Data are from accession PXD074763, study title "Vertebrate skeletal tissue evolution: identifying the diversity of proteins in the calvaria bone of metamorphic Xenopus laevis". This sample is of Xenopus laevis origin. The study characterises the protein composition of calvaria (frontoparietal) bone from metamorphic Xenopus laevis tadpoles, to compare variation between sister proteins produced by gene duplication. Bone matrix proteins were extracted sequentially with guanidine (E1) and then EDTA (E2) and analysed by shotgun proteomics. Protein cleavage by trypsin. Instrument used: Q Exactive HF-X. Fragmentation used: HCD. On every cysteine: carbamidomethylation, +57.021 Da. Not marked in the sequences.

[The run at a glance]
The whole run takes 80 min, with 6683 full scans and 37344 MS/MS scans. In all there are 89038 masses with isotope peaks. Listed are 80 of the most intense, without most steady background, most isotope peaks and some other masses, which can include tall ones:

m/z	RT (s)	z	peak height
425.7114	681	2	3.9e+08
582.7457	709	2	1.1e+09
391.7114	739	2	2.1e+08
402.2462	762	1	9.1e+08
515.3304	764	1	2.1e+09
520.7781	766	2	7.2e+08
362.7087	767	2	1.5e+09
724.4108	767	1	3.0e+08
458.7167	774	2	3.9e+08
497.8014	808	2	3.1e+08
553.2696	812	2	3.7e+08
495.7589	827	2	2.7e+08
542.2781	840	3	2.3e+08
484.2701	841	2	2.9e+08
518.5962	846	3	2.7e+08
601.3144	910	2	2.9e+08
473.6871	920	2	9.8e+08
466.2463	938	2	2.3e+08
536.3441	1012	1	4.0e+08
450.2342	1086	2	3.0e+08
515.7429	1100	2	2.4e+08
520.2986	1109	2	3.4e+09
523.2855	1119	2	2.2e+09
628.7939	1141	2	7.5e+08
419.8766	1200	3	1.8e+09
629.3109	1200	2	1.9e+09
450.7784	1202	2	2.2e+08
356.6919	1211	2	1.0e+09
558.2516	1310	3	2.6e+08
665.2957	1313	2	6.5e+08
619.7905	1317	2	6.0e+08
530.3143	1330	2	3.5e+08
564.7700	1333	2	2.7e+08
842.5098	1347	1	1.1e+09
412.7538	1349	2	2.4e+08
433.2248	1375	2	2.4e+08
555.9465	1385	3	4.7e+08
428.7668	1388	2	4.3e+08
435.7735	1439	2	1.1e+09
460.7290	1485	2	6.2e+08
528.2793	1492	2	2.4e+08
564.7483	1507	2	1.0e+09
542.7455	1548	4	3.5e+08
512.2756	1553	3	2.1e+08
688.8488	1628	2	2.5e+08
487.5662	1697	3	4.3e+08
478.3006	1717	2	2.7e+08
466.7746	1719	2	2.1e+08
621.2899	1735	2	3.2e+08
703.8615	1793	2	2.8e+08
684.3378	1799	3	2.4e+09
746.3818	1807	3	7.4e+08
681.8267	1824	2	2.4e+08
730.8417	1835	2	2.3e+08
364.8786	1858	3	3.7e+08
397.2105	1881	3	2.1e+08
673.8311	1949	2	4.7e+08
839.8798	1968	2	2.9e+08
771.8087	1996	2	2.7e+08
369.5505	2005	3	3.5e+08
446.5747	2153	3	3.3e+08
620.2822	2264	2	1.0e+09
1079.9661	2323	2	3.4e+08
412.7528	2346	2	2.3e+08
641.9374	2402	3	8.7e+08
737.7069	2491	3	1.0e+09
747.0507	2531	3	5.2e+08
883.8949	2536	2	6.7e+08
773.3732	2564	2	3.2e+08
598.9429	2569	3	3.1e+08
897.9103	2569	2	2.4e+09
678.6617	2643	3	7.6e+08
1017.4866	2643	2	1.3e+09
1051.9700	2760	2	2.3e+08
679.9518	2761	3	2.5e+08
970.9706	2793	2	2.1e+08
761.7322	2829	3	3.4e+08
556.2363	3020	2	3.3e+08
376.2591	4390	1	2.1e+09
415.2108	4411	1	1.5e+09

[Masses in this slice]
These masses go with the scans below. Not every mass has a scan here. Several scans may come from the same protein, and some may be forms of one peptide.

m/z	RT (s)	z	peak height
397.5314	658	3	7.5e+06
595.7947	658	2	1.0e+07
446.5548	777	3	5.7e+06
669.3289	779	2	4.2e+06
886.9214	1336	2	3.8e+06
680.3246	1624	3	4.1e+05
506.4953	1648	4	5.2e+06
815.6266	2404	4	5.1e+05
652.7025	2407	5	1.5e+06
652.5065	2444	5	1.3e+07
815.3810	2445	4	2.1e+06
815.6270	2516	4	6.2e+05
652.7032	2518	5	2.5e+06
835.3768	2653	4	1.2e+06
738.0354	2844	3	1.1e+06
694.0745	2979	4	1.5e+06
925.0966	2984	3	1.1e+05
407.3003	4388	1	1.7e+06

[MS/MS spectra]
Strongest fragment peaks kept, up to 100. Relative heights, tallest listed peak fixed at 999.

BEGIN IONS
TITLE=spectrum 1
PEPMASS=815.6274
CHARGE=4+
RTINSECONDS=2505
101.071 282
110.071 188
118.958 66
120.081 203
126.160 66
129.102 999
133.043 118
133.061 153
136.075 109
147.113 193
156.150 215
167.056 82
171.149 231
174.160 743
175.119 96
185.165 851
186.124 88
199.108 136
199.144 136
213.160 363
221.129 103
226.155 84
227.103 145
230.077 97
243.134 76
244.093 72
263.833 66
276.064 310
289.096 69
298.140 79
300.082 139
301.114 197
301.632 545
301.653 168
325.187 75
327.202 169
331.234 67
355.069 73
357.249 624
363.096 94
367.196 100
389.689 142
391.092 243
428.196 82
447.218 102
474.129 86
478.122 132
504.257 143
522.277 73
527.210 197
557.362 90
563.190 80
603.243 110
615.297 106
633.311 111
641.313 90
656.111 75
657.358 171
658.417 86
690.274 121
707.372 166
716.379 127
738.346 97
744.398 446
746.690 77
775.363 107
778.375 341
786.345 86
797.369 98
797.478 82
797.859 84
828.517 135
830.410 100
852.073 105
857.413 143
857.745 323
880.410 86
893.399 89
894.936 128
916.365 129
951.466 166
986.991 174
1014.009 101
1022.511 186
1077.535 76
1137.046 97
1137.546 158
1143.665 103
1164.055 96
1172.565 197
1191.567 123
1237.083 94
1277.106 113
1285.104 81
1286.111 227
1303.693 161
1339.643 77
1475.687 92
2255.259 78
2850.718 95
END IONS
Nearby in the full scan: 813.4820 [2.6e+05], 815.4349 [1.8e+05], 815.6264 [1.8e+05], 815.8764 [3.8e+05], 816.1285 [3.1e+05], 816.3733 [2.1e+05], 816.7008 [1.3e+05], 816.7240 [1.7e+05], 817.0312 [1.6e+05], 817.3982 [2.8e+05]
Peak annotations: 147.113 (y_1+), 367.196 (y_3+), 504.257 (y_4+), 641.313 (y_5+), 778.375 (y_6+), 389.689 (y_6++), 893.399 (y_7+), 1191.567 (y_10+), 1475.687 (y_12+), 738.346 (y_12++), 830.410 (y_14++), 894.936 (y_15++), 951.466 (y_16++), 986.991 (y_17++), 1022.511 (y_18++), 1137.046 (y_20++), 1172.565 (y_21++), 1237.083 (y_22++), 857.413 (y_23+++), 213.160 (b_2+), 603.243 (b_5+), 690.274 (b_6+), 916.365 (b_8+), 129.102 (y_1-H2O+), 1014.009 (y_18-NH3++), 1164.055 (y_21-NH3++), 1277.106 (y_23-NH3++), 185.165 (a_2+), 298.140 (int PEA), 301.114 (int AND), 363.096 (int CDS), 391.092 (int DCD), 478.122 (int DCDS), 527.210 (int N[Deamidated]HHH), 110.071 (H immonium), 120.081 (F immonium), 133.043 (C(cam) immonium), 136.075 (Y immonium), 857.745 (y_23+++ iso1), 1137.546 (y_20++ iso1)
Plausible peptides: {"IVDCDSPEANDAALEALHFINAN[Deamidated]HHHGYK": "strong, 95%"}
Protein: Alpha-2-HS-glycoprotein L homeolog precursor (MGC116429, Q4KLF4)

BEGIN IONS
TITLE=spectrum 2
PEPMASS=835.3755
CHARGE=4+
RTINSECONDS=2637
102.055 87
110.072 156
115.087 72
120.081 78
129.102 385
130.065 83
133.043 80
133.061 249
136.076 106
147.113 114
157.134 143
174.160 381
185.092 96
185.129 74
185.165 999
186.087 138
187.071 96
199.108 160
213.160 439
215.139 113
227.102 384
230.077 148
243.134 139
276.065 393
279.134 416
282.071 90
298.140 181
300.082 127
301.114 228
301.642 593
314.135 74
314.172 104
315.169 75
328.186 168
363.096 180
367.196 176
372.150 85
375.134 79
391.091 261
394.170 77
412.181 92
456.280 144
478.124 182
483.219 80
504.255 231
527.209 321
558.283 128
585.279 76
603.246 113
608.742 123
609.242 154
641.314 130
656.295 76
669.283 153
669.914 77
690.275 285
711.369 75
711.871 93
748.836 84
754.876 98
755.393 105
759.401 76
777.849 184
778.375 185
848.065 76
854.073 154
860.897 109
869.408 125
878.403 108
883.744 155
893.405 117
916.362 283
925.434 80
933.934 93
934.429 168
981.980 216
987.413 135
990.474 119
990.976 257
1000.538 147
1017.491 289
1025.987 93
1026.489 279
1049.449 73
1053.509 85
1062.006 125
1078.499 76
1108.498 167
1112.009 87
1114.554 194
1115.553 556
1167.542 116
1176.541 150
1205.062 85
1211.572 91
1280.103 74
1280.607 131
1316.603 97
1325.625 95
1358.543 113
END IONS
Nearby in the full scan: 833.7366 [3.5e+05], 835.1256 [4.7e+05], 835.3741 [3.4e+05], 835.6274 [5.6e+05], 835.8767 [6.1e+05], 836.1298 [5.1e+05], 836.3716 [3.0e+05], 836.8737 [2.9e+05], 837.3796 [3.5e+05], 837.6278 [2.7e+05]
Peak annotations: nothing assigned
Plausible peptides: no peptide assigned

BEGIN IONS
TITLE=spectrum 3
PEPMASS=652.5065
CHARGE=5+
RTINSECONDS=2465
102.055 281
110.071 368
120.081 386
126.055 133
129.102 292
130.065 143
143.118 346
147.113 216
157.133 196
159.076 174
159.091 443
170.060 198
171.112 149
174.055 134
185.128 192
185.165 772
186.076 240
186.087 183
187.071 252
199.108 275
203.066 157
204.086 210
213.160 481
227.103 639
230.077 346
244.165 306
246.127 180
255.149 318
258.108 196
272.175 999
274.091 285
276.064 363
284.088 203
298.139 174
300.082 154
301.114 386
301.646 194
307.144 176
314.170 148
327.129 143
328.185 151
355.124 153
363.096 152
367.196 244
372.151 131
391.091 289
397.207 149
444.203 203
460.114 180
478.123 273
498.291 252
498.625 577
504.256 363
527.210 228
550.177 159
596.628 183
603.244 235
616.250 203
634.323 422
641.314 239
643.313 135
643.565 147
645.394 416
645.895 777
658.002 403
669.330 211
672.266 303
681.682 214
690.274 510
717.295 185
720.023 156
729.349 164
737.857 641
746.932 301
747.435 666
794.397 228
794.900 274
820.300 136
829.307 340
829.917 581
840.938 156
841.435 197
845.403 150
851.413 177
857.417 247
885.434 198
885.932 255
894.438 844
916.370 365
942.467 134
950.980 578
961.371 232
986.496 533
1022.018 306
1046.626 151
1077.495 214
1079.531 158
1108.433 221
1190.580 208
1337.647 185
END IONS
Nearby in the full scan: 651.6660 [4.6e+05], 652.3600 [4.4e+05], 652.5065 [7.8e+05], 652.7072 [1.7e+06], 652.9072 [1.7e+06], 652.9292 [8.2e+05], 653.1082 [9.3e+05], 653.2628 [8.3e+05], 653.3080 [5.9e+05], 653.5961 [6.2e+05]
Compared with scan 1, this peptide measures about 0.98 Da lighter. Shared peaks include scan 1's b_2+, b_5+, b_6+, b_8+, y_1+, y_3+, y_4+ and y_5+. Moved by the same mass, divided by the ion's charge: scan 1's y_10+ to 1190.580, y_12++ to 737.857, y_14++ to 829.917, y_15++ to 894.438, y_16++ to 950.980.
Peak annotations: 147.113 (y_1+), 367.196 (y_3+), 504.256 (y_4+), 641.314 (y_5+), 1077.495 (y_9+), 1190.580 (y_10+), 1337.647 (y_11+), 669.330 (y_11++), 737.857 (y_12++), 794.397 (y_13++), 829.917 (y_14++), 894.438 (y_15++), 596.628 (y_15+++), 950.980 (y_16++), 634.323 (y_16+++), 986.496 (y_17++), 658.002 (y_17+++), 1022.018 (y_18++), 681.682 (y_18+++), 1079.531 (y_19++), 720.023 (y_19+++), 213.160 (b_2+), 328.185 (b_3+), 603.244 (b_5+), 690.274 (b_6+), 916.370 (b_8+), 129.102 (y_1-H2O+), 729.349 (y_12-NH3++), 885.434 (y_15-H2O++), 885.932 (y_15-NH3++), 942.467 (y_16-NH3++), 672.266 (b_6-H2O+), 185.165 (a_2+), 157.133 (int AL-CO), 159.076 (int DA-CO), 185.128 (int AL), 186.087 (int AN), 187.071 (int DA), 199.108 (int PE-CO), 203.066 (int DS), 227.103 (int PE), 230.077 (int ND), 258.108 (int DAA), 276.064 (int DC), 298.139 (int PEA), 301.114 (int AND), 314.170 (int ALE), 363.096 (int CDS), 372.151 (int ANDA), 391.091 (int DCD), 478.123 (int DCDS), 527.210 (int PEAND), 102.055 (E immonium), 110.071 (H immonium), 120.081 (F immonium), 794.900 (y_13++ iso1)
Plausible peptides: {"IVDCDSPEANDAALEALHFINANHHHGYK": "very strong, 99%"}
Protein: Alpha-2-HS-glycoprotein L homeolog precursor (MGC116429, Q4KLF4)

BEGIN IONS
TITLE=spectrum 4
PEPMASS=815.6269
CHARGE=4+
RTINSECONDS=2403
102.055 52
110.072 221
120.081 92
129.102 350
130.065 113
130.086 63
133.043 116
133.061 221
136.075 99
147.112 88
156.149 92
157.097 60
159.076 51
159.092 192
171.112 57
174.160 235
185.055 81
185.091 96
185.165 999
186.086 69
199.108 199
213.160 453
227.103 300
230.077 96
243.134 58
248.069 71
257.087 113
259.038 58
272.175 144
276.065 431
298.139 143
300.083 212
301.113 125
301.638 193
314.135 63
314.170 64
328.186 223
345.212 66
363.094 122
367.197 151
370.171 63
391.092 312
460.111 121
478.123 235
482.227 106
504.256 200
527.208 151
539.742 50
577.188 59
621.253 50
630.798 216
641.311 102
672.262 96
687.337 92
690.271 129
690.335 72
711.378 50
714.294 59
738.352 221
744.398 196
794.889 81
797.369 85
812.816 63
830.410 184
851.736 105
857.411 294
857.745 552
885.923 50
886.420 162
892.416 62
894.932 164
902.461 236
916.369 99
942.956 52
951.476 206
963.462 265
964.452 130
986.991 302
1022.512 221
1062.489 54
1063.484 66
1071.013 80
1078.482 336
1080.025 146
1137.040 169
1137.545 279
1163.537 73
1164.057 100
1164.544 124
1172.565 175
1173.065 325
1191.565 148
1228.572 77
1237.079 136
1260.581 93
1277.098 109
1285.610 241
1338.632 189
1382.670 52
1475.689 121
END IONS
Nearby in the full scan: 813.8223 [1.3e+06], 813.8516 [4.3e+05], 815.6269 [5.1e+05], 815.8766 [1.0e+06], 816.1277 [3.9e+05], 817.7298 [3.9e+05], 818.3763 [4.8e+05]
Same precursor as scan 1, but 2 min earlier. A modification may sit on another residue here, which would move the fragments between the two sites. Recurring here: scan 1's y_15++, y_16++, y_17++, y_18++, y_20++, y_21++, y_22++ and y_23+++.
Peak annotations: 147.112 (y_1+), 367.197 (y_3+), 504.256 (y_4+), 641.311 (y_5+), 892.416 (y_7+), 298.139 (y_7+++), 963.462 (y_8+), 482.227 (y_8++), 1078.482 (y_9+), 539.742 (y_9++), 1191.565 (y_10+), 1338.632 (y_11+), 1475.689 (y_12+), 738.352 (y_12++), 794.889 (y_13++), 830.410 (y_14++), 894.932 (y_15++), 951.476 (y_16++), 986.991 (y_17++), 1022.512 (y_18++), 1080.025 (y_19++), 1137.040 (y_20++), 1172.565 (y_21++), 1237.079 (y_22++), 1285.610 (y_23++), 857.411 (y_23+++), 886.420 (y_24+++), 213.160 (b_2+), 328.186 (b_3+), 690.271 (b_6+), 916.369 (b_8+), 129.102 (y_1-H2O+), 130.086 (y_1-NH3+), 885.923 (y_15-H2O++), 942.956 (y_16-NH3++), 1071.013 (y_19-H2O++), 1164.057 (y_21-NH3++), 1228.572 (y_22-NH3++), 1277.098 (y_23-NH3++), 672.262 (b_6-H2O+), 185.165 (a_2+), 157.097 (int SP-CO), 185.091 (int SP), 186.086 (int AN), 199.108 (int PE-CO), 227.103 (int PE), 230.077 (int ND), 243.134 (int LE), 248.069 (int DC-CO), 276.065 (int DC), 301.113 (int AND), 314.135 (int SPE), 314.170 (int ALE), 363.094 (int CDS), 391.092 (int DCD), 478.123 (int DCDS), 527.208 (int PEAND), 102.055 (E immonium), 110.072 (H immonium), 120.081 (F immonium), 133.043 (C(cam) immonium), 136.075 (Y immonium), 857.745 (y_23+++ iso1), 1137.545 (y_20++ iso1), 1173.065 (y_21++ iso1)
Plausible peptides: {"IVDCDSPEANDAALEALHFIN[Deamidated]ANHHHGYK": "very strong, 98%"}
Protein: Alpha-2-HS-glycoprotein L homeolog precursor (MGC116429, Q4KLF4)

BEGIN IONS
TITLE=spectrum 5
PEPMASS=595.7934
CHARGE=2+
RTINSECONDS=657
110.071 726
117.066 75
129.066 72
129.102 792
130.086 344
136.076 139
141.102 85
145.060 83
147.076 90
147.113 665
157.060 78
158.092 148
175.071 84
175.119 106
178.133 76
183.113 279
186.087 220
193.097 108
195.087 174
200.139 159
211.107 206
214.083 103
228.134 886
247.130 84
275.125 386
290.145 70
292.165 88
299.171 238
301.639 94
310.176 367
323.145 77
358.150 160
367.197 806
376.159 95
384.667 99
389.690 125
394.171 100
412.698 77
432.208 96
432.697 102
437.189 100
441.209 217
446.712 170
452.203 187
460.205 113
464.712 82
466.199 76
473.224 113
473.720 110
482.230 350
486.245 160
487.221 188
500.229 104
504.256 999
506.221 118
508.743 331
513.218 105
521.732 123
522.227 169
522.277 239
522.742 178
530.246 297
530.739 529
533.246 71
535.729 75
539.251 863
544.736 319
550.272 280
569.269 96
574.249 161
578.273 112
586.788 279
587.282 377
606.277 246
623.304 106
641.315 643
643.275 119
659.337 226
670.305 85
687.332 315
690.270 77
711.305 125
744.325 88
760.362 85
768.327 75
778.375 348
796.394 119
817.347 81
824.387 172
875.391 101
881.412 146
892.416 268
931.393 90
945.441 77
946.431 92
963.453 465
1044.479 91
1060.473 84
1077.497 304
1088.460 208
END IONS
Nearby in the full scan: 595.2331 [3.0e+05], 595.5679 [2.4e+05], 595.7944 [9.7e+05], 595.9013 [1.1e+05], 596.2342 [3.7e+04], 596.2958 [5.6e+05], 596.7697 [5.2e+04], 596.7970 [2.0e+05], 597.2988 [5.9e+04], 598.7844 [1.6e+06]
Compared with scan 3, the neutral mass is about 2067.92 Da lighter. Recurring here: scan 3's y_1+, y_3+, y_4+, y_5+ and y_9+.
Peak annotations: 147.113 (y_1+), 310.176 (y_2+), 367.197 (y_3+), 504.256 (y_4+), 641.315 (y_5+), 778.375 (y_6+), 389.690 (y_6++), 892.416 (y_7+), 446.712 (y_7++), 963.453 (y_8+), 482.230 (y_8++), 1077.497 (y_9+), 539.251 (y_9++), 228.134 (b_2+), 299.171 (b_3+), 550.272 (b_5+), 687.332 (b_6+), 824.387 (b_7+), 412.698 (b_7++), 881.412 (b_8+), 441.209 (b_8++), 1044.479 (b_9+), 522.742 (b_9++), 129.102 (y_1-H2O+), 130.086 (y_1-NH3+), 292.165 (y_2-H2O+), 486.245 (y_4-H2O+), 875.391 (y_7-NH3+), 946.431 (y_8-NH3+), 473.720 (y_8-NH3++), 1060.473 (y_9-NH3+), 530.739 (y_9-NH3++), 211.107 (b_2-NH3+), 533.246 (b_5-NH3+), 670.305 (b_6-NH3+), 432.208 (b_8-H2O++), 432.697 (b_8-NH3++), 200.139 (a_2+), 522.277 (a_5+), 659.337 (a_6+), 796.394 (a_7+), 586.788 (precursor-H2O++), 587.282 (precursor-NH3++), 158.092 (int NA-CO), 186.087 (int NA), 195.087 (int HG), 247.130 (int HH-CO), 275.125 (int HH), 323.145 (int ANH), 358.150 (int HGY), 437.189 (int NANH), 460.205 (int ANHH), 110.071 (H immonium), 136.076 (Y immonium)
Plausible peptides: {"INANHHHGYK": "very strong, 99%"}
Protein: Alpha-2-HS-glycoprotein L homeolog precursor (MGC116429, Q4KLF4)

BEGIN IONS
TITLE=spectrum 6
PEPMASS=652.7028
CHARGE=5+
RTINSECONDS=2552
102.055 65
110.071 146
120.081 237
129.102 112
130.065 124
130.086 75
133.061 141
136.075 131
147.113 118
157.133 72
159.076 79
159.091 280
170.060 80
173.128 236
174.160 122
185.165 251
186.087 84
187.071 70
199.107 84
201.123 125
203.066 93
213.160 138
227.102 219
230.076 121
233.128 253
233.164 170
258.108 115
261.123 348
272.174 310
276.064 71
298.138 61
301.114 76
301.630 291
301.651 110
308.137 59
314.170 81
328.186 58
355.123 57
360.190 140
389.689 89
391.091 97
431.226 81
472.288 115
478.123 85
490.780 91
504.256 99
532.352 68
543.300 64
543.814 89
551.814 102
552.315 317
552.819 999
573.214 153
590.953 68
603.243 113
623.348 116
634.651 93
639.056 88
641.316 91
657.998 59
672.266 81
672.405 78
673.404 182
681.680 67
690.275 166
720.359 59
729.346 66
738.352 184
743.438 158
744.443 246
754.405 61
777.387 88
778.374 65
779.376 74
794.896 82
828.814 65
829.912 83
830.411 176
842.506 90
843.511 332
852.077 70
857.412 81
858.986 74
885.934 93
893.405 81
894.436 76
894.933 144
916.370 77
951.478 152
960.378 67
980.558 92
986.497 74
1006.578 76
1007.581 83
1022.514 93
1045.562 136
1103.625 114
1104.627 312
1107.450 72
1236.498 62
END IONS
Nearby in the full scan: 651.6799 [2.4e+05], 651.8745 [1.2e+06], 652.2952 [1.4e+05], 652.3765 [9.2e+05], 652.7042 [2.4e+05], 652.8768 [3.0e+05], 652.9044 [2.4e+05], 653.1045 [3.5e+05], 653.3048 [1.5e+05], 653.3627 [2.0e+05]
The same neutral mass as scan 4, at another charge, but 2 min later. A modification may sit on another residue here, which would move the fragments between the two sites. Recurring here: scan 4's y_5+, y_12++, y_13++, y_14++, y_15++, y_16++, y_18++ and y_23+++.
Peak annotations: 147.113 (y_1+), 504.256 (y_4+), 641.316 (y_5+), 778.374 (y_6+), 389.689 (y_6++), 893.405 (y_7+), 738.352 (y_12++), 794.896 (y_13++), 830.411 (y_14++), 894.933 (y_15++), 951.478 (y_16++), 634.651 (y_16+++), 1022.514 (y_18++), 720.359 (y_19+++), 857.412 (y_23+++), 213.160 (b_2+), 328.186 (b_3+), 603.243 (b_5+), 690.275 (b_6+), 916.370 (b_8+), 129.102 (y_1-H2O+), 130.086 (y_1-NH3+), 885.934 (y_15-H2O++), 672.266 (b_6-H2O+), 185.165 (a_2+), 258.108 (int DAA), 298.138 (int PEA), 301.114 (int AND), 314.170 (int ALE), 391.091 (int DCD), 478.123 (int DCDS), 102.055 (E immonium), 110.071 (H immonium), 120.081 (F immonium), 136.075 (Y immonium)
Plausible peptides: {"IVDCDSPEANDAALEALHFINAN[Deamidated]HHHGYK": "strong, 95%", "IVDCDSPEANDAALEALHFIN[Deamidated]ANHHHGYK": "very weak, 5%"}
These differ only in where the modification sits.
Protein: Alpha-2-HS-glycoprotein L homeolog precursor (MGC116429, Q4KLF4)

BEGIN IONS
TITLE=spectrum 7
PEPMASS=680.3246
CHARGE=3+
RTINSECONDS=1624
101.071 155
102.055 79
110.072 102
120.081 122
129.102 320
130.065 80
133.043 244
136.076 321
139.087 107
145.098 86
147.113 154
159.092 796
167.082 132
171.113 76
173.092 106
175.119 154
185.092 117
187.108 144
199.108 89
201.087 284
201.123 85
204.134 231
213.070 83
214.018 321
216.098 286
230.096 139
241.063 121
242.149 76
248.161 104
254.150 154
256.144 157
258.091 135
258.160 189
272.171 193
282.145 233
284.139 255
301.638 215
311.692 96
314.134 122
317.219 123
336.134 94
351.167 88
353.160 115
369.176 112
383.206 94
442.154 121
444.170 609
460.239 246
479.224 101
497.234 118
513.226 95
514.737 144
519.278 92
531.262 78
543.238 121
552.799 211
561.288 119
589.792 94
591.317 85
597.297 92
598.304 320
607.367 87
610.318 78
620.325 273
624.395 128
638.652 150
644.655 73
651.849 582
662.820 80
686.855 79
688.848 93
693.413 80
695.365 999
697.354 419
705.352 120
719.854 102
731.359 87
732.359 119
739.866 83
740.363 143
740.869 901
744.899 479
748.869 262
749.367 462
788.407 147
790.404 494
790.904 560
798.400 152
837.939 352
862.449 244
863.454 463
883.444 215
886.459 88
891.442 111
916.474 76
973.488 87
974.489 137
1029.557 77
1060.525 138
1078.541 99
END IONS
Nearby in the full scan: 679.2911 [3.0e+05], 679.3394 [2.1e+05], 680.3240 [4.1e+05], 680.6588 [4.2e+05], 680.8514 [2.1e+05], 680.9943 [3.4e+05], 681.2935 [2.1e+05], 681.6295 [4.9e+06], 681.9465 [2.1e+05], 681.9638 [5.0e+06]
Peak annotations: 175.119 (y_1+), 272.171 (y_2+), 624.395 (y_5+), 598.304 (y_10++), 705.352 (y_12++), 748.869 (y_13++), 798.400 (y_14++), 891.442 (y_15++), 258.091 (b_2+), 444.170 (b_3+), 543.238 (b_4+), 607.367 (y_5-NH3+), 589.792 (y_10-NH3++), 739.866 (y_13-H2O++), 133.043 (a_1+), 230.096 (a_2+), 383.206 (int PWV), 102.055 (E immonium), 159.092 (W immonium), 740.363 (y_13-H2O++ iso1), 749.367 (y_13++ iso1)
Plausible peptides: {"CPWVSP[Oxidation]TPAENCPVRPR": "weak, 40%", "CPW[Oxidation]VSPTPAENCPVRPR": "very weak, 25%", "something unlisted": "very weak, 35%"}
These differ only in where the modification sits.
Protein: Alpha-2-HS-glycoprotein L homeolog precursor (MGC116429, Q4KLF4), if the peptide is right

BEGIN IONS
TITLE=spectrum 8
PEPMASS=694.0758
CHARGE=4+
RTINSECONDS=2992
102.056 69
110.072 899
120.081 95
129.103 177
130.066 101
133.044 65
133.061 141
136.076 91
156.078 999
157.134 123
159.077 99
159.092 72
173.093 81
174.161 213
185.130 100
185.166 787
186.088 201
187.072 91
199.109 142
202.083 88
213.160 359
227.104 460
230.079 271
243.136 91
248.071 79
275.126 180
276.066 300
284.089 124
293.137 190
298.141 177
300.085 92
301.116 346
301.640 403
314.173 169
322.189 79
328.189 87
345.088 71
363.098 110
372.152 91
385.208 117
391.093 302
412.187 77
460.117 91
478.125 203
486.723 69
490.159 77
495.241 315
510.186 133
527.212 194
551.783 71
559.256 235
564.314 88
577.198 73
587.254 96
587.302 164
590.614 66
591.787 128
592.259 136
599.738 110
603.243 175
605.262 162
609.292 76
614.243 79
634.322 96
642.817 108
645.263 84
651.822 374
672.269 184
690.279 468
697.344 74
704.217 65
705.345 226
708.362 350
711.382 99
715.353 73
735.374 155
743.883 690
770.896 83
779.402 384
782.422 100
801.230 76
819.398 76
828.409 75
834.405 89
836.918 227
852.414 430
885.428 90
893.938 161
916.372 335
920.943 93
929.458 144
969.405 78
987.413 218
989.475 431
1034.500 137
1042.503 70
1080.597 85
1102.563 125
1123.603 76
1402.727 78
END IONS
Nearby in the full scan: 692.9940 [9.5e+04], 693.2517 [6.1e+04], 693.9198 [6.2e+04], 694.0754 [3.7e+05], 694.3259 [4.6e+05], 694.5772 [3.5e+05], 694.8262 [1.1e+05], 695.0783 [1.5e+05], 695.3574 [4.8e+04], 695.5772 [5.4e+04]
Relative to scan 3, the neutral mass is about 485.22 Da lighter. Recurring here: scan 3's b_2+, b_3+, b_5+, b_6+ and b_8+. Shifted by that mass, divided by the ion's charge: scan 3's y_9+ to 592.259 (y_5+ here), y_10+ to 705.345 (y_6+ here), y_11+ to 852.414 (y_7+ here), y_12++ to 495.241 (y_8++ here), y_13++ to 551.783 (y_9++ here).
Peak annotations: 156.078 (y_1+), 293.137 (y_2+), 592.259 (y_5+), 705.345 (y_6+), 852.414 (y_7+), 989.475 (y_8+), 495.241 (y_8++), 1102.563 (y_9+), 551.783 (y_9++), 587.302 (y_10++), 651.822 (y_11++), 708.362 (y_12++), 743.883 (y_13++), 779.402 (y_14++), 836.918 (y_15++), 893.938 (y_16++), 929.458 (y_17++), 1042.503 (y_19++), 213.160 (b_2+), 328.189 (b_3+), 603.243 (b_5+), 690.279 (b_6+), 916.372 (b_8+), 987.413 (b_9+), 275.126 (y_2-H2O+), 486.723 (y_8-NH3++), 642.817 (y_11-H2O++), 735.374 (y_13-NH3++), 770.896 (y_14-NH3++), 828.409 (y_15-NH3++), 885.428 (y_16-NH3++), 920.943 (y_17-NH3++), 672.269 (b_6-H2O+), 969.405 (b_9-H2O+), 185.166 (a_2+), 157.134 (int AL-CO), 159.077 (int DA-CO), 185.130 (int AL), 186.088 (int AN), 187.072 (int DA), 199.109 (int PE-CO), 202.083 (int ND-CO), 227.104 (int PE), 230.079 (int ND), 243.136 (int LE), 248.071 (int DC-CO), 276.066 (int DC), 298.141 (int PEA), 301.116 (int AND), 314.173 (int ALE), 322.189 (int ALH), 345.088 (int CDS-H2O), 363.098 (int CDS), 372.152 (int ANDA), 385.208 (int AALE), 391.093 (int DCD), 412.187 (int PEAN), 478.125 (int DCDS), 490.159 (int VDCD), 527.212 (int PEAND), 102.056 (E immonium), 110.072 (H immonium), 120.081 (F immonium), 133.044 (C(cam) immonium)
Plausible peptides: {"IVDCDSPEANDAALEALHFINANHH": "strong, 90%"}
Protein: Alpha-2-HS-glycoprotein L homeolog precursor (MGC116429, Q4KLF4)

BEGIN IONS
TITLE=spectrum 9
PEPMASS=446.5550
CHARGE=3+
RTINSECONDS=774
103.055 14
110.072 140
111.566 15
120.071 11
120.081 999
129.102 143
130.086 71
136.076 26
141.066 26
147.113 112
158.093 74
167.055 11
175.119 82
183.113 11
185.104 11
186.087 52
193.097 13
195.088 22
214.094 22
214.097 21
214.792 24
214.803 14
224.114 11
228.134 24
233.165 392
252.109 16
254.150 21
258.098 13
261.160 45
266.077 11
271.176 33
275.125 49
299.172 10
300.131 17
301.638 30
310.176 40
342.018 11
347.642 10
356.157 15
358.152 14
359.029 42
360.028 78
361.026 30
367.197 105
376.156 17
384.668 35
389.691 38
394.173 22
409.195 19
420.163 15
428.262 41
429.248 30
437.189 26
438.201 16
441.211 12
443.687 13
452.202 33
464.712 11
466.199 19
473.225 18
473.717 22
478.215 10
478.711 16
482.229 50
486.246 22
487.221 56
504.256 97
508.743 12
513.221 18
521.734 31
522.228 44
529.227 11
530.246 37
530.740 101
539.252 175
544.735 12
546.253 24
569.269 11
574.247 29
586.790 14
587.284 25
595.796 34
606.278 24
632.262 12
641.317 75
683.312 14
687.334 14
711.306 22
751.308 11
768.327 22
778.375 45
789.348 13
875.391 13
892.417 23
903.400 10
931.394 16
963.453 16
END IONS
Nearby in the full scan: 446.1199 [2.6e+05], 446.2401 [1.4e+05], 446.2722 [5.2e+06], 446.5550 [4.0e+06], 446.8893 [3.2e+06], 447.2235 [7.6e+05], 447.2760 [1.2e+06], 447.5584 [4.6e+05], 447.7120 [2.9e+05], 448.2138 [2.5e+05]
Relative to scan 5, this peptide measures about 147.07 Da heavier. The peaks in common include scan 5's y_4+, y_5+, y_6+, y_6++, y_7+, y_8+, y_8++ and y_9++.
Peak annotations: 147.113 (y_1+), 310.176 (y_2+), 367.197 (y_3+), 504.256 (y_4+), 641.317 (y_5+), 778.375 (y_6+), 389.691 (y_6++), 892.417 (y_7+), 963.453 (y_8+), 482.229 (y_8++), 539.252 (y_9++), 595.796 (y_10++), 261.160 (b_2+), 129.102 (y_1-H2O+), 130.086 (y_1-NH3+), 486.246 (y_4-H2O+), 875.391 (y_7-NH3+), 438.201 (y_7-NH3++), 473.717 (y_8-NH3++), 530.740 (y_9-NH3++), 587.284 (y_10-NH3++), 409.195 (b_7-NH3++), 233.165 (a_2+), 158.093 (int NA-CO), 186.087 (int NA), 195.088 (int HG), 224.114 (int NH-CO), 228.134 (int IN), 252.109 (int NH), 275.125 (int HH), 299.172 (int INA), 300.131 (int NAN), 358.152 (int HGY), 437.189 (int NANH), 110.072 (H immonium), 120.081 (F immonium), 136.076 (Y immonium)
Plausible peptides: {"FINANHHHGYK": "very strong, 99%"}
Protein: Alpha-2-HS-glycoprotein L homeolog precursor (MGC116429, Q4KLF4)

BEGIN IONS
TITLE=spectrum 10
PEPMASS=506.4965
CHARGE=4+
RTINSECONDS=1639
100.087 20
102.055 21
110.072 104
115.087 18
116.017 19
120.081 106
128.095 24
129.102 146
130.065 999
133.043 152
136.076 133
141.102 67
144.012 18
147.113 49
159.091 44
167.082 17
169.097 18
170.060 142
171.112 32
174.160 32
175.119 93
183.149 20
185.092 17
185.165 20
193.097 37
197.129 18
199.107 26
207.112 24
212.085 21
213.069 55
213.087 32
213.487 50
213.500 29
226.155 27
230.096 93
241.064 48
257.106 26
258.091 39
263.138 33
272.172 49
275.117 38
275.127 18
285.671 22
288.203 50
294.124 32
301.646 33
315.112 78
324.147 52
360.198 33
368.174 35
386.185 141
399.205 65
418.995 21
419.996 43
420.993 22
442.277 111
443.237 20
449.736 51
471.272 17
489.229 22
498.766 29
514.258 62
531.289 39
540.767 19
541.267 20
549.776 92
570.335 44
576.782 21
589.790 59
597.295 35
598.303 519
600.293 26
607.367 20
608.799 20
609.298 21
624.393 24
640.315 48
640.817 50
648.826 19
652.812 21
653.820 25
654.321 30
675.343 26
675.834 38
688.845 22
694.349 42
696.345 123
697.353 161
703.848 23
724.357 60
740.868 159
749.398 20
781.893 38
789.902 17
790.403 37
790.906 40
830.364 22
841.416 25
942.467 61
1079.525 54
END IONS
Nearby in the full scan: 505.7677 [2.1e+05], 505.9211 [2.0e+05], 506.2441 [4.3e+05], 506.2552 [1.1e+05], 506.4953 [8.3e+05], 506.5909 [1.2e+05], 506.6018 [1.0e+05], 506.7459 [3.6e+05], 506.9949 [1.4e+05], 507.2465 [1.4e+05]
Peak annotations: 175.119 (y_1+), 272.172 (y_2+), 624.393 (y_5+), 449.736 (y_7++), 514.258 (y_8++), 549.776 (y_9++), 598.303 (y_10++), 399.205 (y_10+++), 648.826 (y_11++), 697.353 (y_12++), 740.868 (y_13++), 790.403 (y_14++), 258.091 (b_2+), 607.367 (y_5-NH3+), 540.767 (y_9-H2O++), 541.267 (y_9-NH3++), 589.790 (y_10-NH3++), 640.315 (y_11-NH3++), 688.845 (y_12-NH3++), 781.893 (y_14-NH3++), 133.043 (a_1+), 230.096 (a_2+), 102.055 (E immonium), 159.091 (W immonium), 640.817 (y_11-NH3++ iso1), 790.906 (y_14++ iso1)
Plausible peptides: {"CPWVSPTPAENCPVRPR": "very strong, 99%"}
Protein: Alpha-2-HS-glycoprotein L homeolog precursor (MGC116429, Q4KLF4)

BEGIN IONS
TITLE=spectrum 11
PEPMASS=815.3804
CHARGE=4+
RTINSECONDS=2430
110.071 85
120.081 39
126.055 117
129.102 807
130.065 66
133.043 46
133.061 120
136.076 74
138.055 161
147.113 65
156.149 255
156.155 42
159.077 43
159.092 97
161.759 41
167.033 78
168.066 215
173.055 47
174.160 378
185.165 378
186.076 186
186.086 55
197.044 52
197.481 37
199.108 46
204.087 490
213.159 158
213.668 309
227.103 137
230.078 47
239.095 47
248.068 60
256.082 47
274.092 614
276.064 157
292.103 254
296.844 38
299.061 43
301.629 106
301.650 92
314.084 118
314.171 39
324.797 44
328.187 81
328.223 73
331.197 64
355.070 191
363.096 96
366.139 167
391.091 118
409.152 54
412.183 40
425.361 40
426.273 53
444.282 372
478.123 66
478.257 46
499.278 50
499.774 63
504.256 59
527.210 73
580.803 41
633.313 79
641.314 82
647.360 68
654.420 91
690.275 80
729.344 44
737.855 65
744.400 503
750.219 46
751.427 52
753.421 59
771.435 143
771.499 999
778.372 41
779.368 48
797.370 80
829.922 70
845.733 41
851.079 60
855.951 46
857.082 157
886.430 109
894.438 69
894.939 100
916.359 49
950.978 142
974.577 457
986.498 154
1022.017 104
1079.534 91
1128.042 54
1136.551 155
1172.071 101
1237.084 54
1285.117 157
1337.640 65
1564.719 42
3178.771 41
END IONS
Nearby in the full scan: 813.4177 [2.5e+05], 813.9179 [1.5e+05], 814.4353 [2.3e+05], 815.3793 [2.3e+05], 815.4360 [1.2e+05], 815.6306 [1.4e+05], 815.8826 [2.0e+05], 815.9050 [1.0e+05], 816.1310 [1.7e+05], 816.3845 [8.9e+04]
The same neutral mass as scan 3, at another charge. Recurring here: scan 3's y_11+, y_12++, y_14++, y_15++, y_16++, y_17++, y_18++ and y_19++.
Peak annotations: 147.113 (y_1+), 504.256 (y_4+), 641.314 (y_5+), 778.372 (y_6+), 1337.640 (y_11+), 737.855 (y_12++), 829.922 (y_14++), 894.438 (y_15++), 950.978 (y_16++), 986.498 (y_17++), 1022.017 (y_18++), 1079.534 (y_19++), 1136.551 (y_20++), 1172.071 (y_21++), 1285.117 (y_23++), 857.082 (y_23+++), 213.159 (b_2+), 328.187 (b_3+), 690.275 (b_6+), 129.102 (y_1-H2O+), 729.344 (y_12-NH3++), 1128.042 (y_20-NH3++), 185.165 (a_2+), 314.171 (int ALE), 363.096 (int CDS), 391.091 (int DCD), 412.183 (int HHH), 478.123 (int DCDS), 527.210 (int PEAND), 110.071 (H immonium), 120.081 (F immonium), 133.043 (C(cam) immonium), 136.076 (Y immonium), 894.939 (y_15++ iso1)
Plausible peptides: {"IVDCDSPEANDAALEALHFINANHHHGYK": "very strong, 99%"}
Protein: Alpha-2-HS-glycoprotein L homeolog precursor (MGC116429, Q4KLF4)

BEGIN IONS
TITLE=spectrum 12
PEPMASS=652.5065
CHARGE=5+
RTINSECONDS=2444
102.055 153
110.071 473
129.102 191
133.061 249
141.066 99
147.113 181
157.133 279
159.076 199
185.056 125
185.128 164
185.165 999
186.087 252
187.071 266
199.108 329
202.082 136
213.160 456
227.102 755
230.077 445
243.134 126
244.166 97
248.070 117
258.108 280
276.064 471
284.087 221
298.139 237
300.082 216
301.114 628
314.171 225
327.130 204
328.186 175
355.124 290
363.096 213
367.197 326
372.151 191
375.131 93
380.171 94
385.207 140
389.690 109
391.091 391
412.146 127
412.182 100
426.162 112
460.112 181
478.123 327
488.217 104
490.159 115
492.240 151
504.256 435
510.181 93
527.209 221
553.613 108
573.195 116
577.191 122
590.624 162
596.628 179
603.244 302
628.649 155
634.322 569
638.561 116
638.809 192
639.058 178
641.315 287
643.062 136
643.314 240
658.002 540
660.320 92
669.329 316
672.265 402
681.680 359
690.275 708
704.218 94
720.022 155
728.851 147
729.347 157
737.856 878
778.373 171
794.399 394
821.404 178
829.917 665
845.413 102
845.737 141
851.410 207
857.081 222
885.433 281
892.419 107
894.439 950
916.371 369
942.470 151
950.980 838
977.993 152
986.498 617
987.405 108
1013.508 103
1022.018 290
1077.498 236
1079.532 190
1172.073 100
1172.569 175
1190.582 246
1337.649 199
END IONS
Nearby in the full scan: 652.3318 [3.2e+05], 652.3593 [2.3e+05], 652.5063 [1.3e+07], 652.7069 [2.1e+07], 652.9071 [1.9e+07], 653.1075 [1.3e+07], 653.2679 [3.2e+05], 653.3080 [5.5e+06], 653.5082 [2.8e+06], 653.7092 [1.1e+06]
Same precursor as scan 3 and at about the same time. Shared peaks include scan 3's y_16++, y_16+++, y_17++, y_17+++, y_18++, y_18+++, y_19++ and y_19+++.
Peak annotations: 147.113 (y_1+), 367.197 (y_3+), 504.256 (y_4+), 641.315 (y_5+), 778.373 (y_6+), 389.690 (y_6++), 892.419 (y_7+), 1077.498 (y_9+), 1190.582 (y_10+), 1337.649 (y_11+), 669.329 (y_11++), 737.856 (y_12++), 492.240 (y_12+++), 794.399 (y_13++), 829.917 (y_14++), 553.613 (y_14+++), 894.439 (y_15++), 596.628 (y_15+++), 950.980 (y_16++), 634.322 (y_16+++), 986.498 (y_17++), 658.002 (y_17+++), 1022.018 (y_18++), 681.680 (y_18+++), 1079.532 (y_19++), 720.022 (y_19+++), 1172.073 (y_21++), 857.081 (y_23+++), 213.160 (b_2+), 328.186 (b_3+), 488.217 (b_4+), 603.244 (b_5+), 690.275 (b_6+), 916.371 (b_8+), 987.405 (b_9+), 129.102 (y_1-H2O+), 729.347 (y_12-NH3++), 821.404 (y_14-NH3++), 885.433 (y_15-H2O++), 942.470 (y_16-NH3++), 977.993 (y_17-NH3++), 1013.508 (y_18-NH3++), 672.265 (b_6-H2O+), 185.165 (a_2+), 157.133 (int AL-CO), 159.076 (int DA-CO), 185.128 (int AL), 186.087 (int AN), 187.071 (int DA), 199.108 (int PE-CO), 202.082 (int ND-CO), 227.102 (int PE), 230.077 (int ND), 243.134 (int LE), 248.070 (int DC-CO), 258.108 (int DAA), 276.064 (int DC), 298.139 (int PEA), 301.114 (int AND), 314.171 (int ALE), 363.096 (int CDS), 372.151 (int ANDA), 375.131 (int VDC), 385.207 (int AALE), 391.091 (int DCD), 412.182 (int HHH), 478.123 (int DCDS), 490.159 (int VDCD), 527.209 (int PEAND), 102.055 (E immonium), 110.071 (H immonium), 1172.569 (y_21++ iso1)
Plausible peptides: {"IVDCDSPEANDAALEALHFINANHHHGYK": "very strong, 99%"}
Protein: Alpha-2-HS-glycoprotein L homeolog precursor (MGC116429, Q4KLF4)

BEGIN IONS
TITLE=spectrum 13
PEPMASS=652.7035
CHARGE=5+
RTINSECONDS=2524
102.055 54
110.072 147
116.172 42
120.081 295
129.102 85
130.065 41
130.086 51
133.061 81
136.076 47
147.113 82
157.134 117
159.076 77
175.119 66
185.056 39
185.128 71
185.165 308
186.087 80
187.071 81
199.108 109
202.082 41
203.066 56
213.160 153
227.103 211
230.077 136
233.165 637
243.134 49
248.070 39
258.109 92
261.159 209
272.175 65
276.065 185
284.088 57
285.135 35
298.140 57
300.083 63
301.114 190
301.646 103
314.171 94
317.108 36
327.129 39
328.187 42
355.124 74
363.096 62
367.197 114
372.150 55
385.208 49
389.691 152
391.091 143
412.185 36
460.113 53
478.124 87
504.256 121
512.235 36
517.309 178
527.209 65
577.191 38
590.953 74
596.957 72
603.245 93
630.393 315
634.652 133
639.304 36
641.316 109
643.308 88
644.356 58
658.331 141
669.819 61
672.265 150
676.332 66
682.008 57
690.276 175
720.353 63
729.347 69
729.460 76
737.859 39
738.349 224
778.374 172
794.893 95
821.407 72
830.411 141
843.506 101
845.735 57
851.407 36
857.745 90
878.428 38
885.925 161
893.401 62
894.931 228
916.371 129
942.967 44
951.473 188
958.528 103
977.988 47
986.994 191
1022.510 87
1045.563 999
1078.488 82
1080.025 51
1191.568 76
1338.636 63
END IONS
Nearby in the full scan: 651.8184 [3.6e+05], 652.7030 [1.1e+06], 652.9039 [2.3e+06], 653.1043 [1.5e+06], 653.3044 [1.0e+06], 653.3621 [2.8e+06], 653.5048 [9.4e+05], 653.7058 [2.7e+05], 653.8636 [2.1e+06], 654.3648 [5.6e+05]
The same neutral mass as scan 1, in a different charge state and at about the same time. Recurring here: that scan's y_7+, y_10+, y_12++, y_14++, y_15++, y_16++, y_17++ and y_18++.
Peak annotations: 147.113 (y_1+), 367.197 (y_3+), 504.256 (y_4+), 641.316 (y_5+), 778.374 (y_6+), 389.691 (y_6++), 893.401 (y_7+), 1078.488 (y_9+), 1191.568 (y_10+), 1338.636 (y_11+), 669.819 (y_11++), 738.349 (y_12++), 794.893 (y_13++), 830.411 (y_14++), 894.931 (y_15++), 596.957 (y_15+++), 951.473 (y_16++), 634.652 (y_16+++), 986.994 (y_17++), 658.331 (y_17+++), 1022.510 (y_18++), 682.008 (y_18+++), 1080.025 (y_19++), 720.353 (y_19+++), 213.160 (b_2+), 328.187 (b_3+), 603.245 (b_5+), 690.276 (b_6+), 916.371 (b_8+), 129.102 (y_1-H2O+), 130.086 (y_1-NH3+), 885.925 (y_15-H2O++), 942.967 (y_16-NH3++), 977.988 (y_17-H2O++), 672.265 (b_6-H2O+), 185.165 (a_2+), 157.134 (int AL-CO), 159.076 (int DA-CO), 185.056 (int DS-H2O), 185.128 (int AL), 186.087 (int AN), 187.071 (int DA), 199.108 (int PE-CO), 202.082 (int ND-CO), 203.066 (int DS), 227.103 (int PE), 230.077 (int ND), 233.165 (int FI-CO), 243.134 (int LE), 248.070 (int DC-CO), 258.109 (int DAA), 261.159 (int FI), 276.065 (int DC), 285.135 (int HF), 298.140 (int PEA), 301.114 (int AND), 314.171 (int ALE), 363.096 (int CDS), 372.150 (int ANDA), 385.208 (int AALE), 391.091 (int DCD), 412.185 (int HHH), 478.124 (int DCDS), 527.209 (int N[Deamidated]HHH), 102.055 (E immonium), 110.072 (H immonium), 120.081 (F immonium), 136.076 (Y immonium)
Plausible peptides: {"IVDCDSPEANDAALEALHFINAN[Deamidated]HHHGYK": "very strong, 98%"}
Protein: Alpha-2-HS-glycoprotein L homeolog precursor (MGC116429, Q4KLF4)

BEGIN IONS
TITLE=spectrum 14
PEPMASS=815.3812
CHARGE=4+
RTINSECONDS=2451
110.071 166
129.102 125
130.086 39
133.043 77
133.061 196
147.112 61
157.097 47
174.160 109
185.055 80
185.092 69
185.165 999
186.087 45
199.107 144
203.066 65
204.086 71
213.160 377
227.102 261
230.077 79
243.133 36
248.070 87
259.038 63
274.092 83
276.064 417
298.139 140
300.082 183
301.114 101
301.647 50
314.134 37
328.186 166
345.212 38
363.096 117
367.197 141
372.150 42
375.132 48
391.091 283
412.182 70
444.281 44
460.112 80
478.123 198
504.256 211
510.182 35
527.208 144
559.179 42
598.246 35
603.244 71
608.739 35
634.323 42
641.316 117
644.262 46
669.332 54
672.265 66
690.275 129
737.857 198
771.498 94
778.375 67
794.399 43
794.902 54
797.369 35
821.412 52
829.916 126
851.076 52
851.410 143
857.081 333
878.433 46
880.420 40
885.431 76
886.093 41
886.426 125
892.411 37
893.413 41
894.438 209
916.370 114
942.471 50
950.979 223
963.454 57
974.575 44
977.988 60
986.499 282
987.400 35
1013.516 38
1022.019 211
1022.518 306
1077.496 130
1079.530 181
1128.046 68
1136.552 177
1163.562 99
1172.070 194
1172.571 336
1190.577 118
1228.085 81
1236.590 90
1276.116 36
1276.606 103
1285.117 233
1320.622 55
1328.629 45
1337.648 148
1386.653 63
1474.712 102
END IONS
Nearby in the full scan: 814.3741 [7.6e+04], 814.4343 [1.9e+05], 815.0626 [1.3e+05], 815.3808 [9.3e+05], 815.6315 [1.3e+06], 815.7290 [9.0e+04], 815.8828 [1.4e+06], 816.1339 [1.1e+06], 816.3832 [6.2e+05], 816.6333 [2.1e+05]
The same neutral mass as scan 3, at another charge and at about the same time. The peaks in common include scan 3's y_13++, y_14++, y_15++, y_16++, y_16+++, y_17++, y_18++ and y_19++.
Peak annotations: 147.112 (y_1+), 367.197 (y_3+), 504.256 (y_4+), 641.316 (y_5+), 778.375 (y_6+), 892.411 (y_7+), 963.454 (y_8+), 1077.496 (y_9+), 1190.577 (y_10+), 1337.648 (y_11+), 669.332 (y_11++), 1474.712 (y_12+), 737.857 (y_12++), 794.399 (y_13++), 829.916 (y_14++), 894.438 (y_15++), 950.979 (y_16++), 634.323 (y_16+++), 986.499 (y_17++), 1022.019 (y_18++), 1079.530 (y_19++), 1136.552 (y_20++), 1172.070 (y_21++), 1236.590 (y_22++), 1285.117 (y_23++), 857.081 (y_23+++), 1328.629 (y_24++), 886.093 (y_24+++), 213.160 (b_2+), 328.186 (b_3+), 603.244 (b_5+), 690.275 (b_6+), 916.370 (b_8+), 987.400 (b_9+), 129.102 (y_1-H2O+), 130.086 (y_1-NH3+), 1320.622 (y_11-NH3+), 821.412 (y_14-NH3++), 885.431 (y_15-H2O++), 942.471 (y_16-NH3++), 977.988 (y_17-NH3++), 1128.046 (y_20-NH3++), 1163.562 (y_21-NH3++), 1228.085 (y_22-NH3++), 1276.116 (y_23-H2O++), 1276.606 (y_23-NH3++), 672.265 (b_6-H2O+), 185.165 (a_2+), 157.097 (int SP-CO), 185.055 (int DS-H2O), 185.092 (int SP), 186.087 (int AN), 199.107 (int PE-CO), 203.066 (int DS), 227.102 (int PE), 230.077 (int ND), 243.133 (int LE), 248.070 (int DC-CO), 276.064 (int DC), 298.139 (int PEA), 301.114 (int AND), 314.134 (int SPE), 363.096 (int CDS), 372.150 (int ANDA), 375.132 (int VDC), 391.091 (int DCD), 412.182 (int HHH), 478.123 (int DCDS), 527.208 (int PEAND), 598.246 (int PEANDA), 110.071 (H immonium), 133.043 (C(cam) immonium), 794.902 (y_13++ iso1), 886.426 (y_24+++ iso1), 893.413 (y_7+ iso1), 1022.518 (y_18++ iso1), 1172.571 (y_21++ iso1)
Plausible peptides: {"IVDCDSPEANDAALEALHFINANHHHGYK": "very strong, 99%"}
Protein: Alpha-2-HS-glycoprotein L homeolog precursor (MGC116429, Q4KLF4)

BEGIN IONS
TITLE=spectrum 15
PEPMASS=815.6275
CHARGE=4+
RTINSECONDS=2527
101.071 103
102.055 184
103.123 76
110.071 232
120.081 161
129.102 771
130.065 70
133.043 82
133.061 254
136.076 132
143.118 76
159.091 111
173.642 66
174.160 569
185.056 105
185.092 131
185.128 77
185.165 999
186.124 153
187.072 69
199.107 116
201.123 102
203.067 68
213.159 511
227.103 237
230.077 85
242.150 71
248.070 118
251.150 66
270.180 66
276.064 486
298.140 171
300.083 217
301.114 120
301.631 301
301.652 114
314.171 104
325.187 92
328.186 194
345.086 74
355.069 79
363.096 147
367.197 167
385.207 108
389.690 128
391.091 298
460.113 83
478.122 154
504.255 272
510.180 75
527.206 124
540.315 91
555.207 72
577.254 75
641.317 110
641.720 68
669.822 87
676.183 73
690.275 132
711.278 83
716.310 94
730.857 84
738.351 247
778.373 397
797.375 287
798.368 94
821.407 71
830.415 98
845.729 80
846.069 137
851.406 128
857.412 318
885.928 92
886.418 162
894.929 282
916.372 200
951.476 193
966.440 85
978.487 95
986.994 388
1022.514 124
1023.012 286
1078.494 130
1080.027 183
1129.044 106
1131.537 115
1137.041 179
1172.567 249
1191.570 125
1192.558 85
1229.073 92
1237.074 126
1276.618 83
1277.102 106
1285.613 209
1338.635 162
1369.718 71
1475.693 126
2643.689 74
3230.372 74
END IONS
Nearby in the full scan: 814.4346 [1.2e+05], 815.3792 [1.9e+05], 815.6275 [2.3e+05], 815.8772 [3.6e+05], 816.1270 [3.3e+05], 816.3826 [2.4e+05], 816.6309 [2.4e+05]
Same neutral mass as scan 13, in a different charge state and at about the same time. Shared peaks include scan 13's y_11++, y_12++, y_14++, y_15++, y_16++, y_17++, y_18++ and y_19++.
Peak annotations: 367.197 (y_3+), 504.255 (y_4+), 641.317 (y_5+), 778.373 (y_6+), 389.690 (y_6++), 1078.494 (y_9+), 1191.570 (y_10+), 1338.635 (y_11+), 669.822 (y_11++), 1475.693 (y_12+), 738.351 (y_12++), 830.415 (y_14++), 894.929 (y_15++), 951.476 (y_16++), 986.994 (y_17++), 1022.514 (y_18++), 1080.027 (y_19++), 1137.041 (y_20++), 1172.567 (y_21++), 1237.074 (y_22++), 1285.613 (y_23++), 857.412 (y_23+++), 886.418 (y_24+++), 213.159 (b_2+), 328.186 (b_3+), 690.275 (b_6+), 916.372 (b_8+), 129.102 (y_1-H2O+), 885.928 (y_15-H2O++), 978.487 (y_17-NH3++), 1276.618 (y_23-H2O++), 1277.102 (y_23-NH3++), 185.165 (a_2+), 185.056 (int DS-H2O), 185.092 (int SP), 185.128 (int AL), 187.072 (int DA), 199.107 (int PE-CO), 203.067 (int DS), 227.103 (int PE), 230.077 (int ND), 248.070 (int DC-CO), 251.150 (int LH), 276.064 (int DC), 298.140 (int PEA), 301.114 (int AND), 314.171 (int ALE), 345.086 (int CDS-H2O), 363.096 (int CDS), 385.207 (int AALE), 391.091 (int DCD), 478.122 (int DCDS), 527.206 (int PEAND), 102.055 (E immonium), 110.071 (H immonium), 120.081 (F immonium), 133.043 (C(cam) immonium), 136.076 (Y immonium), 1023.012 (y_18++ iso1)
Plausible peptides: {"IVDCDSPEANDAALEALHFINAN[Deamidated]HHHGYK": "moderate, 70%", "IVDCDSPEANDAALEALHFIN[Deamidated]ANHHHGYK": "very weak, 25%"}
These differ only in where the modification sits.
Protein: Alpha-2-HS-glycoprotein L homeolog precursor (MGC116429, Q4KLF4)

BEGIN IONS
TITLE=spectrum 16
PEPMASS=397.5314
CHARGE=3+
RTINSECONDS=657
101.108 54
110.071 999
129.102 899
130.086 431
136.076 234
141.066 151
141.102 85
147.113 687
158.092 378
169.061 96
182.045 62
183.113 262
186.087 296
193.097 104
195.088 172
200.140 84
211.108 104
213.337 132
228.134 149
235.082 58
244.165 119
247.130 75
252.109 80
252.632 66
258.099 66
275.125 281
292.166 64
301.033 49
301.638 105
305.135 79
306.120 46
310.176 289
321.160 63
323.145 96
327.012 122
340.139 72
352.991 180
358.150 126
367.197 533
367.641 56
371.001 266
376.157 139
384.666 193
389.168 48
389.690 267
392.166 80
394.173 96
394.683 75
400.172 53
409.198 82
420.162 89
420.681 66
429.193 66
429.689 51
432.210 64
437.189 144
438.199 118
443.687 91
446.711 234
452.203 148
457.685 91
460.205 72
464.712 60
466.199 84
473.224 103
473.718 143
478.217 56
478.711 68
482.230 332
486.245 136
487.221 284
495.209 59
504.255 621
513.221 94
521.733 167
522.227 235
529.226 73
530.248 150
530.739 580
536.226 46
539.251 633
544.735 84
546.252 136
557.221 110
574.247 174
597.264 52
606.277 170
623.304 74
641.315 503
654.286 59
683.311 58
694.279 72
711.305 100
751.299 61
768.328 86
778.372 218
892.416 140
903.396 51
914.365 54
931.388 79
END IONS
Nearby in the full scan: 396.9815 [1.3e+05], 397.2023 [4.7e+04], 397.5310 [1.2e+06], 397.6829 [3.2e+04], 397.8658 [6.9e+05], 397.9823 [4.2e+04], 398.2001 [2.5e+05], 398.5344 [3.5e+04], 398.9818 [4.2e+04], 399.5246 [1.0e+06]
Same neutral mass as scan 5, in a different charge state and at about the same time. Shared peaks include that scan's y_4+, y_5+, y_6+, y_6++, y_7+, y_7++, y_8++ and y_9++.
Peak annotations: 147.113 (y_1+), 310.176 (y_2+), 367.197 (y_3+), 504.255 (y_4+), 252.632 (y_4++), 641.315 (y_5+), 321.160 (y_5++), 778.372 (y_6+), 389.690 (y_6++), 892.416 (y_7+), 446.711 (y_7++), 482.230 (y_8++), 539.251 (y_9++), 228.134 (b_2+), 129.102 (y_1-H2O+), 130.086 (y_1-NH3+), 292.166 (y_2-H2O+), 486.245 (y_4-H2O+), 438.199 (y_7-NH3++), 473.718 (y_8-NH3++), 530.739 (y_9-NH3++), 211.108 (b_2-NH3+), 200.140 (a_2+), 158.092 (int NA-CO), 186.087 (int NA), 195.088 (int HG), 247.130 (int HH-CO), 252.109 (int NH), 275.125 (int HH), 323.145 (int ANH), 358.150 (int HGY), 389.168 (int NHH), 437.189 (int NANH), 460.205 (int ANHH), 495.209 (int HHGY), 101.108 (K immonium), 110.071 (H immonium), 136.076 (Y immonium)
Plausible peptides: {"INANHHHGYK": "very strong, 99%"}
Protein: Alpha-2-HS-glycoprotein L homeolog precursor (MGC116429, Q4KLF4)

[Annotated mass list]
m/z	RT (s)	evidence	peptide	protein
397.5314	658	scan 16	INANHHHGYK	Alpha-2-HS-glycoprotein L homeolog precursor (Q4KLF4)
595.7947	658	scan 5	INANHHHGYK	Alpha-2-HS-glycoprotein L homeolog precursor (Q4KLF4)
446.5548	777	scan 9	FINANHHHGYK	Alpha-2-HS-glycoprotein L homeolog precursor (Q4KLF4)
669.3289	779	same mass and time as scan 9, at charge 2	FINANHHHGYK	Alpha-2-HS-glycoprotein L homeolog precursor (Q4KLF4)
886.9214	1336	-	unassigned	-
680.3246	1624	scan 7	CPWVSP[Oxidation]TPAENCPVRPR (only a guess)	Alpha-2-HS-glycoprotein L homeolog precursor (Q4KLF4), if the peptide is right
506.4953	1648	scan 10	CPWVSPTPAENCPVRPR	Alpha-2-HS-glycoprotein L homeolog precursor (Q4KLF4)
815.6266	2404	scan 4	IVDCDSPEANDAALEALHFIN[Deamidated]ANHHHGYK	Alpha-2-HS-glycoprotein L homeolog precursor (Q4KLF4)
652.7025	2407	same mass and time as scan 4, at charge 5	IVDCDSPEANDAALEALHFIN[Deamidated]ANHHHGYK	Alpha-2-HS-glycoprotein L homeolog precursor (Q4KLF4)
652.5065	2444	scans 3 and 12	IVDCDSPEANDAALEALHFINANHHHGYK	Alpha-2-HS-glycoprotein L homeolog precursor (Q4KLF4)
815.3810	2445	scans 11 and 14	IVDCDSPEANDAALEALHFINANHHHGYK	Alpha-2-HS-glycoprotein L homeolog precursor (Q4KLF4)
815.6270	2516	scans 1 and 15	IVDCDSPEANDAALEALHFINAN[Deamidated]HHHGYK	Alpha-2-HS-glycoprotein L homeolog precursor (Q4KLF4)
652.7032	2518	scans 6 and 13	IVDCDSPEANDAALEALHFINAN[Deamidated]HHHGYK	Alpha-2-HS-glycoprotein L homeolog precursor (Q4KLF4)
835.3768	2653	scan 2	unassigned	-
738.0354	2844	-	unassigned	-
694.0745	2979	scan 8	IVDCDSPEANDAALEALHFINANHH	Alpha-2-HS-glycoprotein L homeolog precursor (Q4KLF4)
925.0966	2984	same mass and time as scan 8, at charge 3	IVDCDSPEANDAALEALHFINANHH	Alpha-2-HS-glycoprotein L homeolog precursor (Q4KLF4)
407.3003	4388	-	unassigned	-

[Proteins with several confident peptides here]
- Scans 1, 3, 4, 5, 6, 8, 9, 10, 11, 12, 13, 14, 15 and 16: 5 peptides of Alpha-2-HS-glycoprotein L homeolog precursor (MGC116429, Q4KLF4). These scans cover residues 25-53 and 85-101 of its 336 residues. Scan 7 may belong here too.